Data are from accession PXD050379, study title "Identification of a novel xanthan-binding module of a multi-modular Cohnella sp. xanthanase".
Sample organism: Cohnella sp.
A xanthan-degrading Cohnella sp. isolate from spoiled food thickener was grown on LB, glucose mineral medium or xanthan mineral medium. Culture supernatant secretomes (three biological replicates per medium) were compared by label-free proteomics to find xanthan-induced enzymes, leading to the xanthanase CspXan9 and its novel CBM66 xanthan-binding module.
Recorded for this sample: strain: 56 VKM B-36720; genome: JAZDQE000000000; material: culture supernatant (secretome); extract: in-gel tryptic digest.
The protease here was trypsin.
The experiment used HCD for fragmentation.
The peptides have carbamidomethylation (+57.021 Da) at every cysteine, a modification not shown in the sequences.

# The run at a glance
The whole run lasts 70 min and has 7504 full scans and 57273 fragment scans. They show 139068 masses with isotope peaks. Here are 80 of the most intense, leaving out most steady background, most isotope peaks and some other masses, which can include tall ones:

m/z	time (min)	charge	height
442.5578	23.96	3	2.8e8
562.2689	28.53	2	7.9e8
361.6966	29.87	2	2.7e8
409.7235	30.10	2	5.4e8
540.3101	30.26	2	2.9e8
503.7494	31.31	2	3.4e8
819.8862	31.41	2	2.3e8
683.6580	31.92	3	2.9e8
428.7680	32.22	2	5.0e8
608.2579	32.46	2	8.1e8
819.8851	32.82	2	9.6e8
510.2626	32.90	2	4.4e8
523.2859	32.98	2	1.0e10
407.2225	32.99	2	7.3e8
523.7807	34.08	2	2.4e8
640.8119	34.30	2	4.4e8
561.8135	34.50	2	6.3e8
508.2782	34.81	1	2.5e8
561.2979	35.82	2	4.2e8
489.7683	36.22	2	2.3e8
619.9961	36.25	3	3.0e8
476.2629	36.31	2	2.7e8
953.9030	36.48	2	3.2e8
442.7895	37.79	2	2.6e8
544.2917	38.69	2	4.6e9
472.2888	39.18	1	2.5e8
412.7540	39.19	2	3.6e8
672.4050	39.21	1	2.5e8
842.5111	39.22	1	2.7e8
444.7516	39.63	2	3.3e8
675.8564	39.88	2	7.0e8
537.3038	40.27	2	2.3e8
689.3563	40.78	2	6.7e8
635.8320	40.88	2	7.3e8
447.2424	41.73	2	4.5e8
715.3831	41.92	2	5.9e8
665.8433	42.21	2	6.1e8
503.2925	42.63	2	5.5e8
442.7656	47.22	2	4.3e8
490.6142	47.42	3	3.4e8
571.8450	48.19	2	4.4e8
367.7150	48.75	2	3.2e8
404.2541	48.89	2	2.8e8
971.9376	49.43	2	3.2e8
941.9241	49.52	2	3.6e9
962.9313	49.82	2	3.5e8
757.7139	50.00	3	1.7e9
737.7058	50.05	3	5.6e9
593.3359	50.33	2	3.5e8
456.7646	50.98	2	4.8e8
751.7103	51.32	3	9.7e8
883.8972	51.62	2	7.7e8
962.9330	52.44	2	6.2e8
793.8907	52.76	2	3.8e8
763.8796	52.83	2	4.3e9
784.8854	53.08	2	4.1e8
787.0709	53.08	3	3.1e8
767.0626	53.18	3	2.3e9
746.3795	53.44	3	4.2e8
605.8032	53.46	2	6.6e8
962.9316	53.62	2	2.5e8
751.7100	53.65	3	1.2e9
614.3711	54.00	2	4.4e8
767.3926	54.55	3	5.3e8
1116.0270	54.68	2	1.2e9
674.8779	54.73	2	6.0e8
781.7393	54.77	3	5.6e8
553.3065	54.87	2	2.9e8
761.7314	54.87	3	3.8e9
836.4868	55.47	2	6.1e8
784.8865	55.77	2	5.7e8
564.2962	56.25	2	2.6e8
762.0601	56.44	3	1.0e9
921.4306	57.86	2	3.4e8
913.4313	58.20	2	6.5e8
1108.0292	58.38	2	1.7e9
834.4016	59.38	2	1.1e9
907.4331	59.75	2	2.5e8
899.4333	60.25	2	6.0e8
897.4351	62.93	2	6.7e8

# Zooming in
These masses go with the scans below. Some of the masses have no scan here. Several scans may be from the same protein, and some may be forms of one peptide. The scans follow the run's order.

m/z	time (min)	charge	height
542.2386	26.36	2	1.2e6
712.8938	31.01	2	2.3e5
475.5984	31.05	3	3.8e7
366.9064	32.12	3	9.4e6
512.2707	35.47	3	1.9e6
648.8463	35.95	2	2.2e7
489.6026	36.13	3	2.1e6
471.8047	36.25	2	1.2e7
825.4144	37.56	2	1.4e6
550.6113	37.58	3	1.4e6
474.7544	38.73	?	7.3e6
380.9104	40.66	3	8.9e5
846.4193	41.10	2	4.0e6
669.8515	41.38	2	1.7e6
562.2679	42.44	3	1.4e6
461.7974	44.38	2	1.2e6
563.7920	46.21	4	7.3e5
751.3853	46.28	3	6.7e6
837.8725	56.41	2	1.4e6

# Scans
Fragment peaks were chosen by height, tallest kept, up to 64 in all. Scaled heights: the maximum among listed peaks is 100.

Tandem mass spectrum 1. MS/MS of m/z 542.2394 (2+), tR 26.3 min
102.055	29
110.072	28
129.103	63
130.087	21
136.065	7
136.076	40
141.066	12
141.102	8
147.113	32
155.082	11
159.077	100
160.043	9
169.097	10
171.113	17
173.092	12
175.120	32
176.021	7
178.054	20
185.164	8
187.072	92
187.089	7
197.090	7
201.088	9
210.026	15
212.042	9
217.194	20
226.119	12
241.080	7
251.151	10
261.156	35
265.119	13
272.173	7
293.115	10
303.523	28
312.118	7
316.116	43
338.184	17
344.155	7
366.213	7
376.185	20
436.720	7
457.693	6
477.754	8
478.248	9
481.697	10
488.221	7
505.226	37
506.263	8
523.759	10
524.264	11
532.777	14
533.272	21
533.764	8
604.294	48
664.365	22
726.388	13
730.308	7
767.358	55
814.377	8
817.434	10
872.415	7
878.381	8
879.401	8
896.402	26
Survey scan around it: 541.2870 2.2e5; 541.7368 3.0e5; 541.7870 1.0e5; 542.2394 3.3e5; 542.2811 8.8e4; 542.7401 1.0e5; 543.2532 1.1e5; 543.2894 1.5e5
Explained peaks: 147.113 [y1 +K], 261.156 [y2 +N], 376.185 [y3 +D], 505.226 [y4 +E], 604.294 [y5 +V], 767.358 [y6 +Y], 896.402 [y7 +E], 187.072 [b2 +DA], 316.116 [b3 +E], 129.103 [y1-H2O], 130.087 [y1-NH3], 159.077 [a2], 173.092 [int AE-CO], 201.088 [int AE], 265.119 [int EY-CO], 293.115 [int EY], 102.055 [imm(E)], 136.076 [imm(Y)]
Match: DAEYVEDNK via the M+1 peak (99%)
Source protein: Small ribosomal subunit protein uS8 (rpsH, A0A3D9HUC9, Cohnella phaseoli)

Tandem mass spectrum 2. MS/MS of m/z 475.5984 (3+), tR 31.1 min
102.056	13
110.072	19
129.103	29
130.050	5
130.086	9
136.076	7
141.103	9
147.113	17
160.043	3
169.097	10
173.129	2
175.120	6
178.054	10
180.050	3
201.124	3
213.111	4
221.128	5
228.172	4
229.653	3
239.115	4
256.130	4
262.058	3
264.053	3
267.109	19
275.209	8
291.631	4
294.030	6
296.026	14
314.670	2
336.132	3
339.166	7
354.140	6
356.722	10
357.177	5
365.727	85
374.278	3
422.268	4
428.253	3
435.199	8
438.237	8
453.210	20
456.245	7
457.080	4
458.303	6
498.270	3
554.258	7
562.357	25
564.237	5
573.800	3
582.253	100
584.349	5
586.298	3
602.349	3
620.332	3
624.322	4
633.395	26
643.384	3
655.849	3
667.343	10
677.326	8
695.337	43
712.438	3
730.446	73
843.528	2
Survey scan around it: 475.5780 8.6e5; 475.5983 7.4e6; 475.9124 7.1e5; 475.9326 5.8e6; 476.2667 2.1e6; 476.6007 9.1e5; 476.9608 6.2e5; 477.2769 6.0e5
Explained peaks: 147.113 [y1 +K], 275.209 [y2 +K], 374.278 [y3 +V], 562.357 [y5 +ST], 633.395 [y6 +A], 730.446 [y7 +P], 365.727 [y7++], 843.528 [y8 +L], 422.268 [y8++], 267.109 [b2 +HE], 354.140 [b3 +S], 453.210 [b4 +V], 582.253 [b5 +E], 291.631 [b5++], 695.337 [b6 +L], 129.103 [y1-H2O], 130.086 [y1-NH3], 458.303 [y4-NH3], 229.653 [y4-NH3++], 712.438 [y7-H2O], 356.722 [y7-H2O++], 336.132 [b3-H2O], 435.199 [b4-H2O], 564.237 [b5-H2O], 677.326 [b6-H2O], 339.166 [b6-H2O++], 239.115 [a2], 554.258 [a5], 667.343 [a6], 141.103 [int PA-CO], 169.097 [int PA], 173.129 [int TV-CO], 201.124 [int TV], 228.172 [int VK], 256.130 [int PAS], 357.177 [int PAST], 456.245 [int PASTV], 102.056 [imm(E)], 110.072 [imm(H)]
Match: HESVELPASTVKK (99%)
Source protein: Small ribosomal subunit protein uS8 (rpsH, A0A3D9HUC9, Cohnella phaseoli)

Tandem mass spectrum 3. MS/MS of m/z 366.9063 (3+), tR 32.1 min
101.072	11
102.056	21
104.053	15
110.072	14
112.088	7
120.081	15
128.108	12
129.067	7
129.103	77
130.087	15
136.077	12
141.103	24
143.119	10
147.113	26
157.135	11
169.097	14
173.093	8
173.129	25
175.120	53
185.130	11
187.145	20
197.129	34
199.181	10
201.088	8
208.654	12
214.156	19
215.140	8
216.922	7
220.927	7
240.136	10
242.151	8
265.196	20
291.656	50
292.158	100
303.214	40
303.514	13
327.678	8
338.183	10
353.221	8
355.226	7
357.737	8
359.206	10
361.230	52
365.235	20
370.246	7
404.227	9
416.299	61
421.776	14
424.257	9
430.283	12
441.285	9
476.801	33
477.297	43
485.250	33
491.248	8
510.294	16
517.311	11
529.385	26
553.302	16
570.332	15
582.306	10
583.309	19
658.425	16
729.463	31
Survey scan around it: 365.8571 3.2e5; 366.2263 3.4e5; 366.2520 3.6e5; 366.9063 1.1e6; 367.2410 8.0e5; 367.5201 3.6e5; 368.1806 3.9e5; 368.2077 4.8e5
Explained peaks: 175.120 [y1 +R], 303.214 [y2 +K], 416.299 [y3 +L], 208.654 [y3++], 529.385 [y4 +I], 265.196 [y4++], 658.425 [y5 +E], 729.463 [y6 +A], 365.235 [y6++], 421.776 [y7++ +I], 370.246 [b3 +KQI], 441.285 [b4 +A], 570.332 [b5 +E], 476.801 [y8-H2O++], 477.297 [y8-NH3++], 240.136 [b2-NH3], 353.221 [b3-NH3], 424.257 [b4-NH3], 553.302 [b5-NH3], 361.230 [p-NH3+++], 101.072 [imm(Q)], 102.056 [imm(E)], 112.088 [imm(R-NH3)]
Match: KQIAEILKR (99%)
Source protein: Small ribosomal subunit protein uS8 (rpsH, A0A3D9HUC9, Cohnella phaseoli)

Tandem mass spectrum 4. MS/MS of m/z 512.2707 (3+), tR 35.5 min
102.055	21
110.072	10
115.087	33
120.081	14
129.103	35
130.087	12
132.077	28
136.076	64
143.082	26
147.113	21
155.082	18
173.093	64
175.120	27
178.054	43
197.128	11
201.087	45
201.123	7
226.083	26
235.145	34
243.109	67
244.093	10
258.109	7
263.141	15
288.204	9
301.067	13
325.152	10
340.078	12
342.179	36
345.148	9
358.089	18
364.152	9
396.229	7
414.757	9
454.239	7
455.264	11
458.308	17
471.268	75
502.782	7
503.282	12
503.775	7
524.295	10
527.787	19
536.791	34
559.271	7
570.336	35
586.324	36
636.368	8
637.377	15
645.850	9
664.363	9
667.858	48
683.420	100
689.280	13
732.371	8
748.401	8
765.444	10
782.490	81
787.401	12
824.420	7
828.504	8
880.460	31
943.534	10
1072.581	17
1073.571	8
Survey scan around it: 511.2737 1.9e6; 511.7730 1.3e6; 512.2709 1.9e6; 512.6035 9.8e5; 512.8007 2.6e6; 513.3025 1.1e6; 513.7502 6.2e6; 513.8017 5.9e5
Explained peaks: 175.120 [y1 +R], 288.204 [y2 +I], 458.308 [y4 +GL], 828.504 [y7 +NKQ], 414.757 [y7++], 943.534 [y8 +D], 1072.581 [y9 +E], 536.791 [y9++], 586.324 [y10++ +V], 667.858 [y11++ +Y], 732.371 [y12++ +E], 201.087 [b2 +AE], 364.152 [b3 +Y], 527.787 [y9-H2O++], 689.280 [b6-H2O], 173.093 [a2], 102.055 [imm(E)], 136.076 [imm(Y)]
Match: AEYVEDNKQGLIR (99%)
Source protein: Small ribosomal subunit protein uS8 (rpsH, A0A3D9HUC9, Cohnella phaseoli)

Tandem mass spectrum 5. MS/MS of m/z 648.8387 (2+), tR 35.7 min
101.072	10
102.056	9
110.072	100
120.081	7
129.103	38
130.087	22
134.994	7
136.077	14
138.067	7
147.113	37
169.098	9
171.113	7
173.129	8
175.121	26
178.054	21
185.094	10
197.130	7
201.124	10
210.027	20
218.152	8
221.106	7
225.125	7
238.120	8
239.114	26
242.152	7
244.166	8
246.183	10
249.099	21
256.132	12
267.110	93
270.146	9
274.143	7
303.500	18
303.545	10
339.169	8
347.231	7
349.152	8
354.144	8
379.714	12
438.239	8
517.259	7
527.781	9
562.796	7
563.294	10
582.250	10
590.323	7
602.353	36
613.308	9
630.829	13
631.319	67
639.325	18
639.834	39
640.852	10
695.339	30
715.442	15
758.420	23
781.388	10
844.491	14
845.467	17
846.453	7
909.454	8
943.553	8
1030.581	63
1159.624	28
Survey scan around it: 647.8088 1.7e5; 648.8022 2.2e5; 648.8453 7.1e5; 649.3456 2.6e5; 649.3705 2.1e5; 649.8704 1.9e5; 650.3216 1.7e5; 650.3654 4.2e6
Against scan 2, the neutral mass is about 128.11 Da lighter. Recurring here: scan 2's b2, b3, b5, b6 and y1.
Explained peaks: 147.113 [y1 +K], 246.183 [y2 +V], 347.231 [y3 +T], 602.353 [y6 +PAS], 715.442 [y7 +L], 844.491 [y8 +E], 943.553 [y9 +V], 1030.581 [y10 +S], 1159.624 [y11 +E], 267.110 [b2 +HE], 354.144 [b3 +S], 582.250 [b5 +VE], 695.339 [b6 +L], 129.103 [y1-H2O], 130.087 [y1-NH3], 249.099 [b2-H2O], 339.169 [b6-H2O++], 517.259 [b10-H2O++], 239.114 [a2], 639.834 [p-H2O++], 169.098 [int PA], 173.129 [int TV-CO], 201.124 [int TV], 238.120 [int PAS-H2O], 256.132 [int PAS], 102.056 [imm(E)], 110.072 [imm(H)]
Match: HESVELPASTVK (90%)
Source protein: Small ribosomal subunit protein uS8 (rpsH, A0A3D9HUC9, Cohnella phaseoli)

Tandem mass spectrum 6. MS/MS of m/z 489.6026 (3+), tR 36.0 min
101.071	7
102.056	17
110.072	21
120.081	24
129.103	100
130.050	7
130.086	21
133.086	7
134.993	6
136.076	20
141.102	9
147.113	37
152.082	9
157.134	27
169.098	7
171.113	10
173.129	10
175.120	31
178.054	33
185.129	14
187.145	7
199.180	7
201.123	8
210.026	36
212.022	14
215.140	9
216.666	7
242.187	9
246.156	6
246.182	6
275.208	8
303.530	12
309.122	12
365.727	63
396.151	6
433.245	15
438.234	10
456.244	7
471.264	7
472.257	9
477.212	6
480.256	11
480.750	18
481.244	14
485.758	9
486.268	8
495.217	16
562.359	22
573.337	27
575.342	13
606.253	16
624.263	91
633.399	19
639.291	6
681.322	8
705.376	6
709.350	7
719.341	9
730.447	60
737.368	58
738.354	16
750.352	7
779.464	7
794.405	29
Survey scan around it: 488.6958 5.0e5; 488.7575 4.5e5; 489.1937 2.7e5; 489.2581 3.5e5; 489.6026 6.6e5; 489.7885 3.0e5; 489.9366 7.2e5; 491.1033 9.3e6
Relative to scan 2, the neutral mass is about 42.01 Da heavier. Recurring here: scan 2's y1, y2, y5, y6, y7 and y7++. Shifted by that mass: scan 2's b2 to 309.122, b3 to 396.151, b4 to 495.217, b5 to 624.263.
Explained peaks: 147.113 [y1 +K], 275.208 [y2 +K], 562.359 [y5 +STV], 633.399 [y6 +A], 730.447 [y7 +P], 365.727 [y7++], 309.122 [b2 +[Acetyl]-HE], 396.151 [b3 +S], 495.217 [b4 +V], 624.263 [b5 +E], 129.103 [y1-H2O], 130.086 [y1-NH3], 477.212 [b4-H2O], 606.253 [b5-H2O], 719.341 [b6-H2O], 152.082 [a1], 456.244 [int PASTV], 102.056 [imm(E)], 110.072 [imm(H)]
Match: [Acetyl]-HESVELPASTVKK (80%); alternatively anything else (20%)
Source protein: Small ribosomal subunit protein uS8 (rpsH, A0A3D9HUC9, Cohnella phaseoli), if the peptide is right

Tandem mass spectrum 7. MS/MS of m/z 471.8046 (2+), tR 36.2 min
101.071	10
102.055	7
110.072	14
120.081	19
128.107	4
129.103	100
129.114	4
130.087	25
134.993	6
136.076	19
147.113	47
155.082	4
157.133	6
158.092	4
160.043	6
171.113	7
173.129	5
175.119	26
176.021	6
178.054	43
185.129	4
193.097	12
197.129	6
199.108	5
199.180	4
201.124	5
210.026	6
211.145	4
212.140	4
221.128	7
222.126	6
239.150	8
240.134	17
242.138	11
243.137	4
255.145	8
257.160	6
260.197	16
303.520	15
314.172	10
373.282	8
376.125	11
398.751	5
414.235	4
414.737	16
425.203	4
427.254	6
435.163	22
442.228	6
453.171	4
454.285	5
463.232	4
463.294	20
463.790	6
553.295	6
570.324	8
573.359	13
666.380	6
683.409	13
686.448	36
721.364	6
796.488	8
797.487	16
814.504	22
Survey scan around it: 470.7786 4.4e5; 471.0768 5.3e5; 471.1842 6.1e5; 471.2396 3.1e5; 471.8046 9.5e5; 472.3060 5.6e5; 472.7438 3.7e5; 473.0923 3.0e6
Compared with scan 3, this peptide measures about 156.10 Da lighter. The peaks in common include that scan's b5. Shifted by that mass: scan 3's y2 to 147.113 (y1 here), y3 to 260.197 (y2 here), y4 to 373.282 (y3 here), y6 to 573.359 (y5 here).
Explained peaks: 147.113 [y1 +K], 260.197 [y2 +L], 373.282 [y3 +I], 573.359 [y5 +AE], 686.448 [y6 +I], 814.504 [y7 +Q], 257.160 [b2 +KQ], 570.324 [b5 +IAE], 683.409 [b6 +I], 796.488 [b7 +L], 398.751 [b7++], 129.103 [y1-H2O], 130.087 [y1-NH3], 797.487 [y7-NH3], 239.150 [b2-H2O], 240.134 [b2-NH3], 212.140 [b4-H2O++], 553.295 [b5-NH3], 666.380 [b6-NH3], 463.294 [p-NH3++], 314.172 [int IAE], 427.254 [int IAEI], 442.228 [int QIAE], 101.071 [imm(Q)], 102.055 [imm(E)]
Match: KQIAEILK (99%)
Source protein: Small ribosomal subunit protein uS8 (rpsH, A0A3D9HUC9, Cohnella phaseoli)

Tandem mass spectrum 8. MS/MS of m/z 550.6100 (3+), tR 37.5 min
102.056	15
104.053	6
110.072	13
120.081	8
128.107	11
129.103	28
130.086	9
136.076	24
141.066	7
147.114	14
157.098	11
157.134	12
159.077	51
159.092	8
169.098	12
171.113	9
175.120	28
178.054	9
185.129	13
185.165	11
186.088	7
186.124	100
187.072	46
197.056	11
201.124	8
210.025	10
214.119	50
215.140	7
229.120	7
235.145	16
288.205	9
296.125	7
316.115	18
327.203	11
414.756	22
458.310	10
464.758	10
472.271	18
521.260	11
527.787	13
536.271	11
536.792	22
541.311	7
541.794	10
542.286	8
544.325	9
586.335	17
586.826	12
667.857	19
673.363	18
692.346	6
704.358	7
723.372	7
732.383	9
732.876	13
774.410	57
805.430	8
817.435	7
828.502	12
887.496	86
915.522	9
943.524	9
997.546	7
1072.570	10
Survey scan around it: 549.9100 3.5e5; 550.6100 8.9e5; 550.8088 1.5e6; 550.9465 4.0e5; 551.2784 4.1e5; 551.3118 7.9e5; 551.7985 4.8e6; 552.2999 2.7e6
Compared with scan 4, this peptide measures about 115.02 Da heavier. Shared peaks include that scan's y7, y7++, y8, y9, y9++, y10++, y11++ and y12++.
Explained peaks: 175.120 [y1 +R], 288.205 [y2 +I], 458.310 [y4 +GL], 828.502 [y7 +NKQ], 414.756 [y7++], 943.524 [y8 +D], 472.271 [y8++], 1072.570 [y9 +E], 536.792 [y9++], 586.335 [y10++ +V], 667.857 [y11++ +Y], 732.383 [y12++ +E], 187.072 [b2 +DA], 316.115 [b3 +E], 527.787 [y9-H2O++], 723.372 [y12-H2O++], 159.077 [a2], 102.056 [imm(E)], 136.076 [imm(Y)]
Match: DAEYVEDNKQGLIR (99%)
Source protein: Small ribosomal subunit protein uS8 (rpsH, A0A3D9HUC9, Cohnella phaseoli)

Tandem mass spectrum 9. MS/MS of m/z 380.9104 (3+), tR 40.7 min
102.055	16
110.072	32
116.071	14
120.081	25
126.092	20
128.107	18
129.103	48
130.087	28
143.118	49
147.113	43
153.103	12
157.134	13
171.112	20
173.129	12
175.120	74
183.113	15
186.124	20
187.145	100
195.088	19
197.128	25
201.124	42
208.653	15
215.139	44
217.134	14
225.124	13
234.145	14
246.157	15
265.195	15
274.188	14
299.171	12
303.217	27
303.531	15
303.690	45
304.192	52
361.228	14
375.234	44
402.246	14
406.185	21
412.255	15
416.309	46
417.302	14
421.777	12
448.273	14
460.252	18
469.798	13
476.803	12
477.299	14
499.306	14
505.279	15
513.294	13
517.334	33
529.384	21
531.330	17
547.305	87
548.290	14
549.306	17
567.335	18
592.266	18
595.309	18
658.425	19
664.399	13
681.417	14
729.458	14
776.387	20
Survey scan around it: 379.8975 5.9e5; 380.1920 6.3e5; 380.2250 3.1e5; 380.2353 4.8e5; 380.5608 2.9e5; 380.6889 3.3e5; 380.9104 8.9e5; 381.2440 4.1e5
Against scan 3, the neutral mass is about 42.01 Da heavier. Recurring here: scan 3's y1, y2, y3++, y4, y4++, y5, y6 and y7++. Shifted by that mass: that scan's b3 to 412.255.
Explained peaks: 175.120 [y1 +R], 303.217 [y2 +K], 208.653 [y3++ +L], 529.384 [y4 +I], 265.195 [y4++], 658.425 [y5 +E], 729.458 [y6 +A], 421.777 [y7++ +I], 171.112 [b1 +[Acetyl]-K], 299.171 [b2 +Q], 412.255 [b3 +I], 476.803 [y8-H2O++], 595.309 [b5-NH3], 143.118 [a1], 375.234 [p-NH3+++], 102.055 [imm(E)]
Match: [Acetyl]-KQIAEILKR (75%); alternatively anything else (25%)
Source protein: Small ribosomal subunit protein uS8 (rpsH, A0A3D9HUC9, Cohnella phaseoli), if the peptide is right

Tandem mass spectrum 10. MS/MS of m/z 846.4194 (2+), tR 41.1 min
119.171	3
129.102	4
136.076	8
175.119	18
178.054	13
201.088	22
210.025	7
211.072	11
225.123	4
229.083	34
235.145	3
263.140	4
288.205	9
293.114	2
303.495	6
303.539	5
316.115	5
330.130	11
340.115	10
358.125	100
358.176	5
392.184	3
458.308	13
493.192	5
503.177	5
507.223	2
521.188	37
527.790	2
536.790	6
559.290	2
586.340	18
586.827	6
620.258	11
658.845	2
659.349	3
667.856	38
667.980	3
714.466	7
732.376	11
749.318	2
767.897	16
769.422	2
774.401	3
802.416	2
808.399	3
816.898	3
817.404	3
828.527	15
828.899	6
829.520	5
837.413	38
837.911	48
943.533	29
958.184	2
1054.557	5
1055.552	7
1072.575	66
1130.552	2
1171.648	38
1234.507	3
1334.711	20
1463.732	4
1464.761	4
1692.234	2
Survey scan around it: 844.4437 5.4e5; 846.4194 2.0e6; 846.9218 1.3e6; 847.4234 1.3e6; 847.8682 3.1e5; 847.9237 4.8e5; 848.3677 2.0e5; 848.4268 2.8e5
Relative to scan 8, this peptide measures about 42.02 Da heavier. Recurring here: scan 8's y1, y2, y4, y8, y9, y9++, y11++ and y12++. Moved by the same mass: scan 8's b2 to 229.083, b3 to 358.125.
Explained peaks: 175.119 [y1 +R], 288.205 [y2 +I], 458.308 [y4 +GL], 714.466 [y6 +KQ], 943.533 [y8 +DN], 1072.575 [y9 +E], 536.790 [y9++], 1171.648 [y10 +V], 1334.711 [y11 +Y], 667.856 [y11++], 1463.732 [y12 +E], 732.376 [y12++], 767.897 [y13++ +A], 229.083 [b2 +[Acetyl]-DA], 358.125 [b3 +E], 521.188 [b4 +Y], 620.258 [b5 +V], 1234.507 [b10], 1054.557 [y9-H2O], 1055.552 [y9-NH3], 527.790 [y9-H2O++], 658.845 [y11-H2O++], 659.349 [y11-NH3++], 211.072 [b2-H2O], 340.115 [b3-H2O], 503.177 [b4-H2O], 201.088 [a2], 330.130 [a3], 493.192 [a4], 837.413 [p-H2O++], 837.911 [p-NH3++], 235.145 [int YV-CO], 263.140 [int YV], 293.114 [int EY], 392.184 [int EYV], 136.076 [imm(Y)]
Match: [Acetyl]-DAEYVEDNKQGLIR (75%); alternatively anything else (25%)
Source protein: Small ribosomal subunit protein uS8 (rpsH, A0A3D9HUC9, Cohnella phaseoli), if the peptide is right

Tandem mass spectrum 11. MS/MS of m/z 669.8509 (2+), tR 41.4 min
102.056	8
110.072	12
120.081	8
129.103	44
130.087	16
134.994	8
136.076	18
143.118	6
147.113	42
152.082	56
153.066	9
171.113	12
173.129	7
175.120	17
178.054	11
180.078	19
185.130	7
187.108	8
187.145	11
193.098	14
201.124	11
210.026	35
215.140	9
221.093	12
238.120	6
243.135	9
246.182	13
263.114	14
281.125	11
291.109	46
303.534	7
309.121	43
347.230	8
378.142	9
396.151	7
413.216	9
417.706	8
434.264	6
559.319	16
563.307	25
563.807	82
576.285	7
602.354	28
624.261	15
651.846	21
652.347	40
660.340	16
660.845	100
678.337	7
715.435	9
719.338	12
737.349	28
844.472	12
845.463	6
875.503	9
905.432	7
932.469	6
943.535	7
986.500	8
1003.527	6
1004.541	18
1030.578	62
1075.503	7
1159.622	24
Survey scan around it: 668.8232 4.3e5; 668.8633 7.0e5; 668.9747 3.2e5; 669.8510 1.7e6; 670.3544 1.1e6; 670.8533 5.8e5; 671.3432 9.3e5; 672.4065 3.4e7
Against scan 5, this peptide measures about 42.02 Da heavier. The peaks in common include scan 5's y2, y3, y6, y7, y8, y9, y10 and y11. Shifted by that mass: that scan's b5 to 624.261, b6 to 737.349.
Explained peaks: 147.113 [y1 +K], 246.182 [y2 +V], 347.230 [y3 +T], 434.264 [y4 +S], 602.354 [y6 +PA], 715.435 [y7 +L], 844.472 [y8 +E], 943.535 [y9 +V], 1030.578 [y10 +S], 1159.622 [y11 +E], 180.078 [b1 +[Acetyl]-H], 309.121 [b2 +E], 396.151 [b3 +S], 624.261 [b5 +VE], 737.349 [b6 +L], 417.706 [b7++ +P], 905.432 [b8 +A], 129.103 [y1-H2O], 130.087 [y1-NH3], 291.109 [b2-H2O], 378.142 [b3-H2O], 719.338 [b6-H2O], 1075.503 [b10-H2O], 152.082 [a1], 281.125 [a2], 660.845 [p-H2O++], 173.129 [int TV-CO], 187.108 [int SV], 201.124 [int TV], 215.140 [int EL-CO], 243.135 [int EL], 102.056 [imm(E)], 110.072 [imm(H)]
Match: [Acetyl]-HESVELPASTVK (85%); alternatively anything else (15%)
Source protein: Small ribosomal subunit protein uS8 (rpsH, A0A3D9HUC9, Cohnella phaseoli)

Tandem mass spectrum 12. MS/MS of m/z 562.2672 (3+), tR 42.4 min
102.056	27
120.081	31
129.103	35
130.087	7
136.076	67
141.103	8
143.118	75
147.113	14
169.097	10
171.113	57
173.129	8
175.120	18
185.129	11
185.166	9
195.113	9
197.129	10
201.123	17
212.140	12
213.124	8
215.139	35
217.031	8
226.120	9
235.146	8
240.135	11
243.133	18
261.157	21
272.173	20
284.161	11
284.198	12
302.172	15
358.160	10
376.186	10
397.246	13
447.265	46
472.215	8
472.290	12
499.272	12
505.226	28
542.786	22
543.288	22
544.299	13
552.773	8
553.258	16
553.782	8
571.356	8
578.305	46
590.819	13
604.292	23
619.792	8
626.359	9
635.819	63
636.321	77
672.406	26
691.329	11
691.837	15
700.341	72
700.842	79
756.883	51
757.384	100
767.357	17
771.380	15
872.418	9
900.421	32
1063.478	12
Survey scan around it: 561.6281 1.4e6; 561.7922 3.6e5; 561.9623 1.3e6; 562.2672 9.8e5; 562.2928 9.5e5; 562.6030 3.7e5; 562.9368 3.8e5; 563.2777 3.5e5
Explained peaks: 147.113 [y1 +K], 261.157 [y2 +N], 376.186 [y3 +D], 505.226 [y4 +E], 604.292 [y5 +V], 767.357 [y6 +Y], 619.792 [y10++], 302.172 [b5++], 129.103 [y1-H2O], 130.087 [y1-NH3], 700.341 [b6-H2O], 771.380 [b7-H2O], 900.421 [b8-H2O], 1063.478 [b9-H2O], 102.056 [a1], 472.215 [int RDAE], 120.081 [imm(F)], 136.076 [imm(Y)]
Match: EGFIRDAEYVEDNK (99%)
Source protein: Small ribosomal subunit protein uS8 (rpsH, A0A3D9HUC9, Cohnella phaseoli)

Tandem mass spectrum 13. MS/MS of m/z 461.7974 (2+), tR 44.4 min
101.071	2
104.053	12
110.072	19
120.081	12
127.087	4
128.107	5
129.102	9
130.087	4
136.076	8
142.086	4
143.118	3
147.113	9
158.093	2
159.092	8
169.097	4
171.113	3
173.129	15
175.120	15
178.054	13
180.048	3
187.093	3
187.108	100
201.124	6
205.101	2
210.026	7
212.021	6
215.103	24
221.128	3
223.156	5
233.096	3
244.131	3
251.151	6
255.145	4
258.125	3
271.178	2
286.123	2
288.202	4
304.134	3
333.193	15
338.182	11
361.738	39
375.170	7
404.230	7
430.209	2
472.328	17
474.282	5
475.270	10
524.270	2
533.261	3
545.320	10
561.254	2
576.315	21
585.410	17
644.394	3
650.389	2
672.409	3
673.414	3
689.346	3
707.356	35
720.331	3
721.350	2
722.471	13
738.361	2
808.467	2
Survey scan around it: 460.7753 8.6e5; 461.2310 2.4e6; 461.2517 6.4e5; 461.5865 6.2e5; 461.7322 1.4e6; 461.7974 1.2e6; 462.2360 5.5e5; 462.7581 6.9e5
Explained peaks: 175.120 [y1 +R], 288.202 [y2 +L], 472.328 [y4 +AL], 585.410 [y5 +I], 722.471 [y6 +H], 361.738 [y6++], 201.124 [b2 +TV], 338.182 [b3 +H], 158.093 [y1-NH3], 271.178 [y2-NH3], 173.129 [a2], 110.072 [imm(H)]
Match: TVHIALLR (99%)
Source protein: DUF1697 domain-containing protein (KB449_13745, A0ABT6TH10, Cohnella hashimotonis)

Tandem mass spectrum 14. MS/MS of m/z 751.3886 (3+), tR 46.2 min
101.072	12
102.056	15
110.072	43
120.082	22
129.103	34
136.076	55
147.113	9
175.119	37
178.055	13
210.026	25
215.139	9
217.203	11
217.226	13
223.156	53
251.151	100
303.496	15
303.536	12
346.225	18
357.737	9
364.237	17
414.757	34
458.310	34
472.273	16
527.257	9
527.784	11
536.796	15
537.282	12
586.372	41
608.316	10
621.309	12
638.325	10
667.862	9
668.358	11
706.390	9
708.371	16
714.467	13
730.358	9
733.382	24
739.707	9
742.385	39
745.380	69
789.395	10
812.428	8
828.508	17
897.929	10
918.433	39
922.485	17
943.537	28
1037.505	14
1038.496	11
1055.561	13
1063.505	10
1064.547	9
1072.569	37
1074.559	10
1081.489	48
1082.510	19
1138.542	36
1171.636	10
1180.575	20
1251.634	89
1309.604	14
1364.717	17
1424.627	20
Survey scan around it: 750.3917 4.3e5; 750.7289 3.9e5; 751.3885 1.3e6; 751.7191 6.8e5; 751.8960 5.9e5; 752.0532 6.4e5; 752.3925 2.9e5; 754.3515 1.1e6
Against scan 12, the neutral mass is about 567.36 Da heavier. Shifted by that mass: that scan's y1 to 714.467 (y6 here), y2 to 828.508 (y7 here), y3 to 943.537 (y8 here), y4 to 1072.569 (y9 here), y5 to 1171.636 (y10 here).
Explained peaks: 175.119 [y1 +R], 458.310 [y4 +GLI], 586.372 [y5 +Q], 714.467 [y6 +K], 357.737 [y6++], 828.508 [y7 +N], 414.757 [y7++], 943.537 [y8 +D], 472.273 [y8++], 1072.569 [y9 +E], 536.796 [y9++], 1171.636 [y10 +V], 667.862 [y11++ +Y], 708.371 [y18+++], 789.395 [b7], 918.433 [b8 +E], 1081.489 [b9 +Y], 1180.575 [b10 +V], 1309.604 [b11 +E], 1424.627 [b12 +D], 897.929 [b15++ +NKQ], 1055.561 [y9-NH3], 527.784 [y9-H2O++], 1063.505 [b9-H2O], 102.056 [a1], 745.380 [p-H2O+++], 101.072 [imm(Q)], 120.082 [imm(F)], 136.076 [imm(Y)], 668.358 [y11++ M+1]
Match: EGFIRDAEYVEDNKQGLIR (99%)
Source protein: Small ribosomal subunit protein uS8 (rpsH, A0A3D9HUC9, Cohnella phaseoli)

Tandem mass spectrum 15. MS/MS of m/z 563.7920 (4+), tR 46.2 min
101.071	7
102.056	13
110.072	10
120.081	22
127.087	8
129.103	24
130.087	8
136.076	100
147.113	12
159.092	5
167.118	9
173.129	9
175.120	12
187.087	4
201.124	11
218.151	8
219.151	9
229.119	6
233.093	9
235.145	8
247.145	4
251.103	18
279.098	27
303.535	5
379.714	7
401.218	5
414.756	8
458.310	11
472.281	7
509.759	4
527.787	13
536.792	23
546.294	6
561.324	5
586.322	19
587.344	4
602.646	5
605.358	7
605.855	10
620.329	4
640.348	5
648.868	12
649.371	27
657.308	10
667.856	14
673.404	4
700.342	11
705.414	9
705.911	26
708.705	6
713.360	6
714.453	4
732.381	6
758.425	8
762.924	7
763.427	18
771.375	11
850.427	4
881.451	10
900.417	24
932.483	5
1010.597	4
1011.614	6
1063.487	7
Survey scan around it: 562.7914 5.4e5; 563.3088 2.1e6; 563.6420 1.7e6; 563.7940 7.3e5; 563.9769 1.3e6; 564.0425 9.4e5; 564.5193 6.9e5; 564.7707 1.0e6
The same neutral mass as scan 14, at another charge and at about the same time. Recurring here: that scan's y1, y4, y6, y7++, y9++ and y11++.
Explained peaks: 175.120 [y1 +R], 458.310 [y4 +GLI], 714.453 [y6 +KQ], 414.756 [y7++ +N], 536.792 [y9++ +ED], 586.322 [y10++ +V], 667.856 [y11++ +Y], 732.381 [y12++ +E], 602.646 [y15+++ +RDA], 640.348 [y16+++ +I], 527.787 [y9-H2O++], 700.342 [b6-H2O], 771.375 [b7-H2O], 900.417 [b8-H2O], 1063.487 [b9-H2O], 102.056 [a1], 201.124 [int VE-CO], 229.119 [int VE], 101.071 [imm(Q)], 120.081 [imm(F)], 136.076 [imm(Y)]
Match: EGFIRDAEYVEDNKQGLIR (99%)
Source protein: Small ribosomal subunit protein uS8 (rpsH, A0A3D9HUC9, Cohnella phaseoli)

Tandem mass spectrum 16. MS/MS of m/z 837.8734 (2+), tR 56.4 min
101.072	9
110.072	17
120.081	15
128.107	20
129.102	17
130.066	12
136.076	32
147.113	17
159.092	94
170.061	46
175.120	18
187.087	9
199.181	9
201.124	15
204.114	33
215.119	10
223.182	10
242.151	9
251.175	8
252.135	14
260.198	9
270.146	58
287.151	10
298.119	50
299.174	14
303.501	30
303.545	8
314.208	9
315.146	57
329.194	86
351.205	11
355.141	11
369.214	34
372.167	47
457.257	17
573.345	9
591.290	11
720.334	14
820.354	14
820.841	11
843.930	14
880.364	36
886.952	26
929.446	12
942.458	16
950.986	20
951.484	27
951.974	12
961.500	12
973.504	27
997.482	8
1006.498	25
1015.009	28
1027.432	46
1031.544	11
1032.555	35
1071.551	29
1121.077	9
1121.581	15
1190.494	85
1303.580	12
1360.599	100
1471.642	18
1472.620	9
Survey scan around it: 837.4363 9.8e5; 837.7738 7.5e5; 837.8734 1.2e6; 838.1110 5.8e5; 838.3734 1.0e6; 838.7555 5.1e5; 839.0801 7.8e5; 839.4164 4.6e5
Explained peaks: 175.120 [y1 +R], 329.194 [y3 +GP], 591.290 [y5 +FD], 720.334 [y6 +E], 880.364 [y7 +C], 1027.432 [y8 +F], 1190.494 [y9 +Y], 1303.580 [y10 +I], 1360.599 [y11 +G], 315.146 [b2 +WQ], 372.167 [b3 +G], 1471.642 [y12-NH3], 298.119 [b2-NH3], 355.141 [b3-NH3], 287.151 [a2], 299.174 [int QGI], 101.072 [imm(Q)], 120.081 [imm(F)], 136.076 [imm(Y)], 159.092 [imm(W)]
Match: WQGIYFCEFDGPR (99%)
Source protein: Secondary thiamine-phosphate synthase enzyme (DFP98_11299, A0A3D9JQJ6, Cohnella phaseoli)

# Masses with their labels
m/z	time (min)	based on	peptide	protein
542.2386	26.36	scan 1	DAEYVEDNK via the M+1 peak	rpsH
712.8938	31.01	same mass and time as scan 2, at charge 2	HESVELPASTVKK	rpsH
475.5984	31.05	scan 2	HESVELPASTVKK	rpsH
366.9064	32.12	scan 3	KQIAEILKR	rpsH
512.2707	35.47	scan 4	AEYVEDNKQGLIR	rpsH
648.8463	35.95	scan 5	HESVELPASTVK	rpsH
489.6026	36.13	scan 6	[Acetyl]-HESVELPASTVKK (uncertain)	rpsH, if the peptide is right
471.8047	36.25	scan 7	KQIAEILK	rpsH
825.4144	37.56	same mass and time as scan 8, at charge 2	DAEYVEDNKQGLIR	rpsH
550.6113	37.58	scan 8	DAEYVEDNKQGLIR	rpsH
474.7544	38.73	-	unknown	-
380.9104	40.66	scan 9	[Acetyl]-KQIAEILKR (uncertain)	rpsH, if the peptide is right
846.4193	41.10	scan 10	[Acetyl]-DAEYVEDNKQGLIR (uncertain)	rpsH, if the peptide is right
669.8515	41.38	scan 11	[Acetyl]-HESVELPASTVK	rpsH
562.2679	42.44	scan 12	EGFIRDAEYVEDNK	rpsH
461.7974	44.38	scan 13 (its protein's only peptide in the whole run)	TVHIALLR	DUF1697 domain-containing protein (A0ABT6TH10) (rests on one peptide)
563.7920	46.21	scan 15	EGFIRDAEYVEDNKQGLIR	rpsH
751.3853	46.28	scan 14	EGFIRDAEYVEDNKQGLIR	rpsH
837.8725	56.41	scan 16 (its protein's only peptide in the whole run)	WQGIYFCEFDGPR	Secondary thiamine-phosphate synthase enzyme (A0A3D9JQJ6) (rests on one peptide)

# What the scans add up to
- Scans 1, 2, 3, 4, 5, 7, 8, 11, 12, 14 and 15: 9 peptides of Small ribosomal subunit protein uS8 (rpsH, A0A3D9HUC9, Cohnella phaseoli). These scans cover residues 22-61 of its 132 residues. Scans 6, 9 and 10 may belong here too.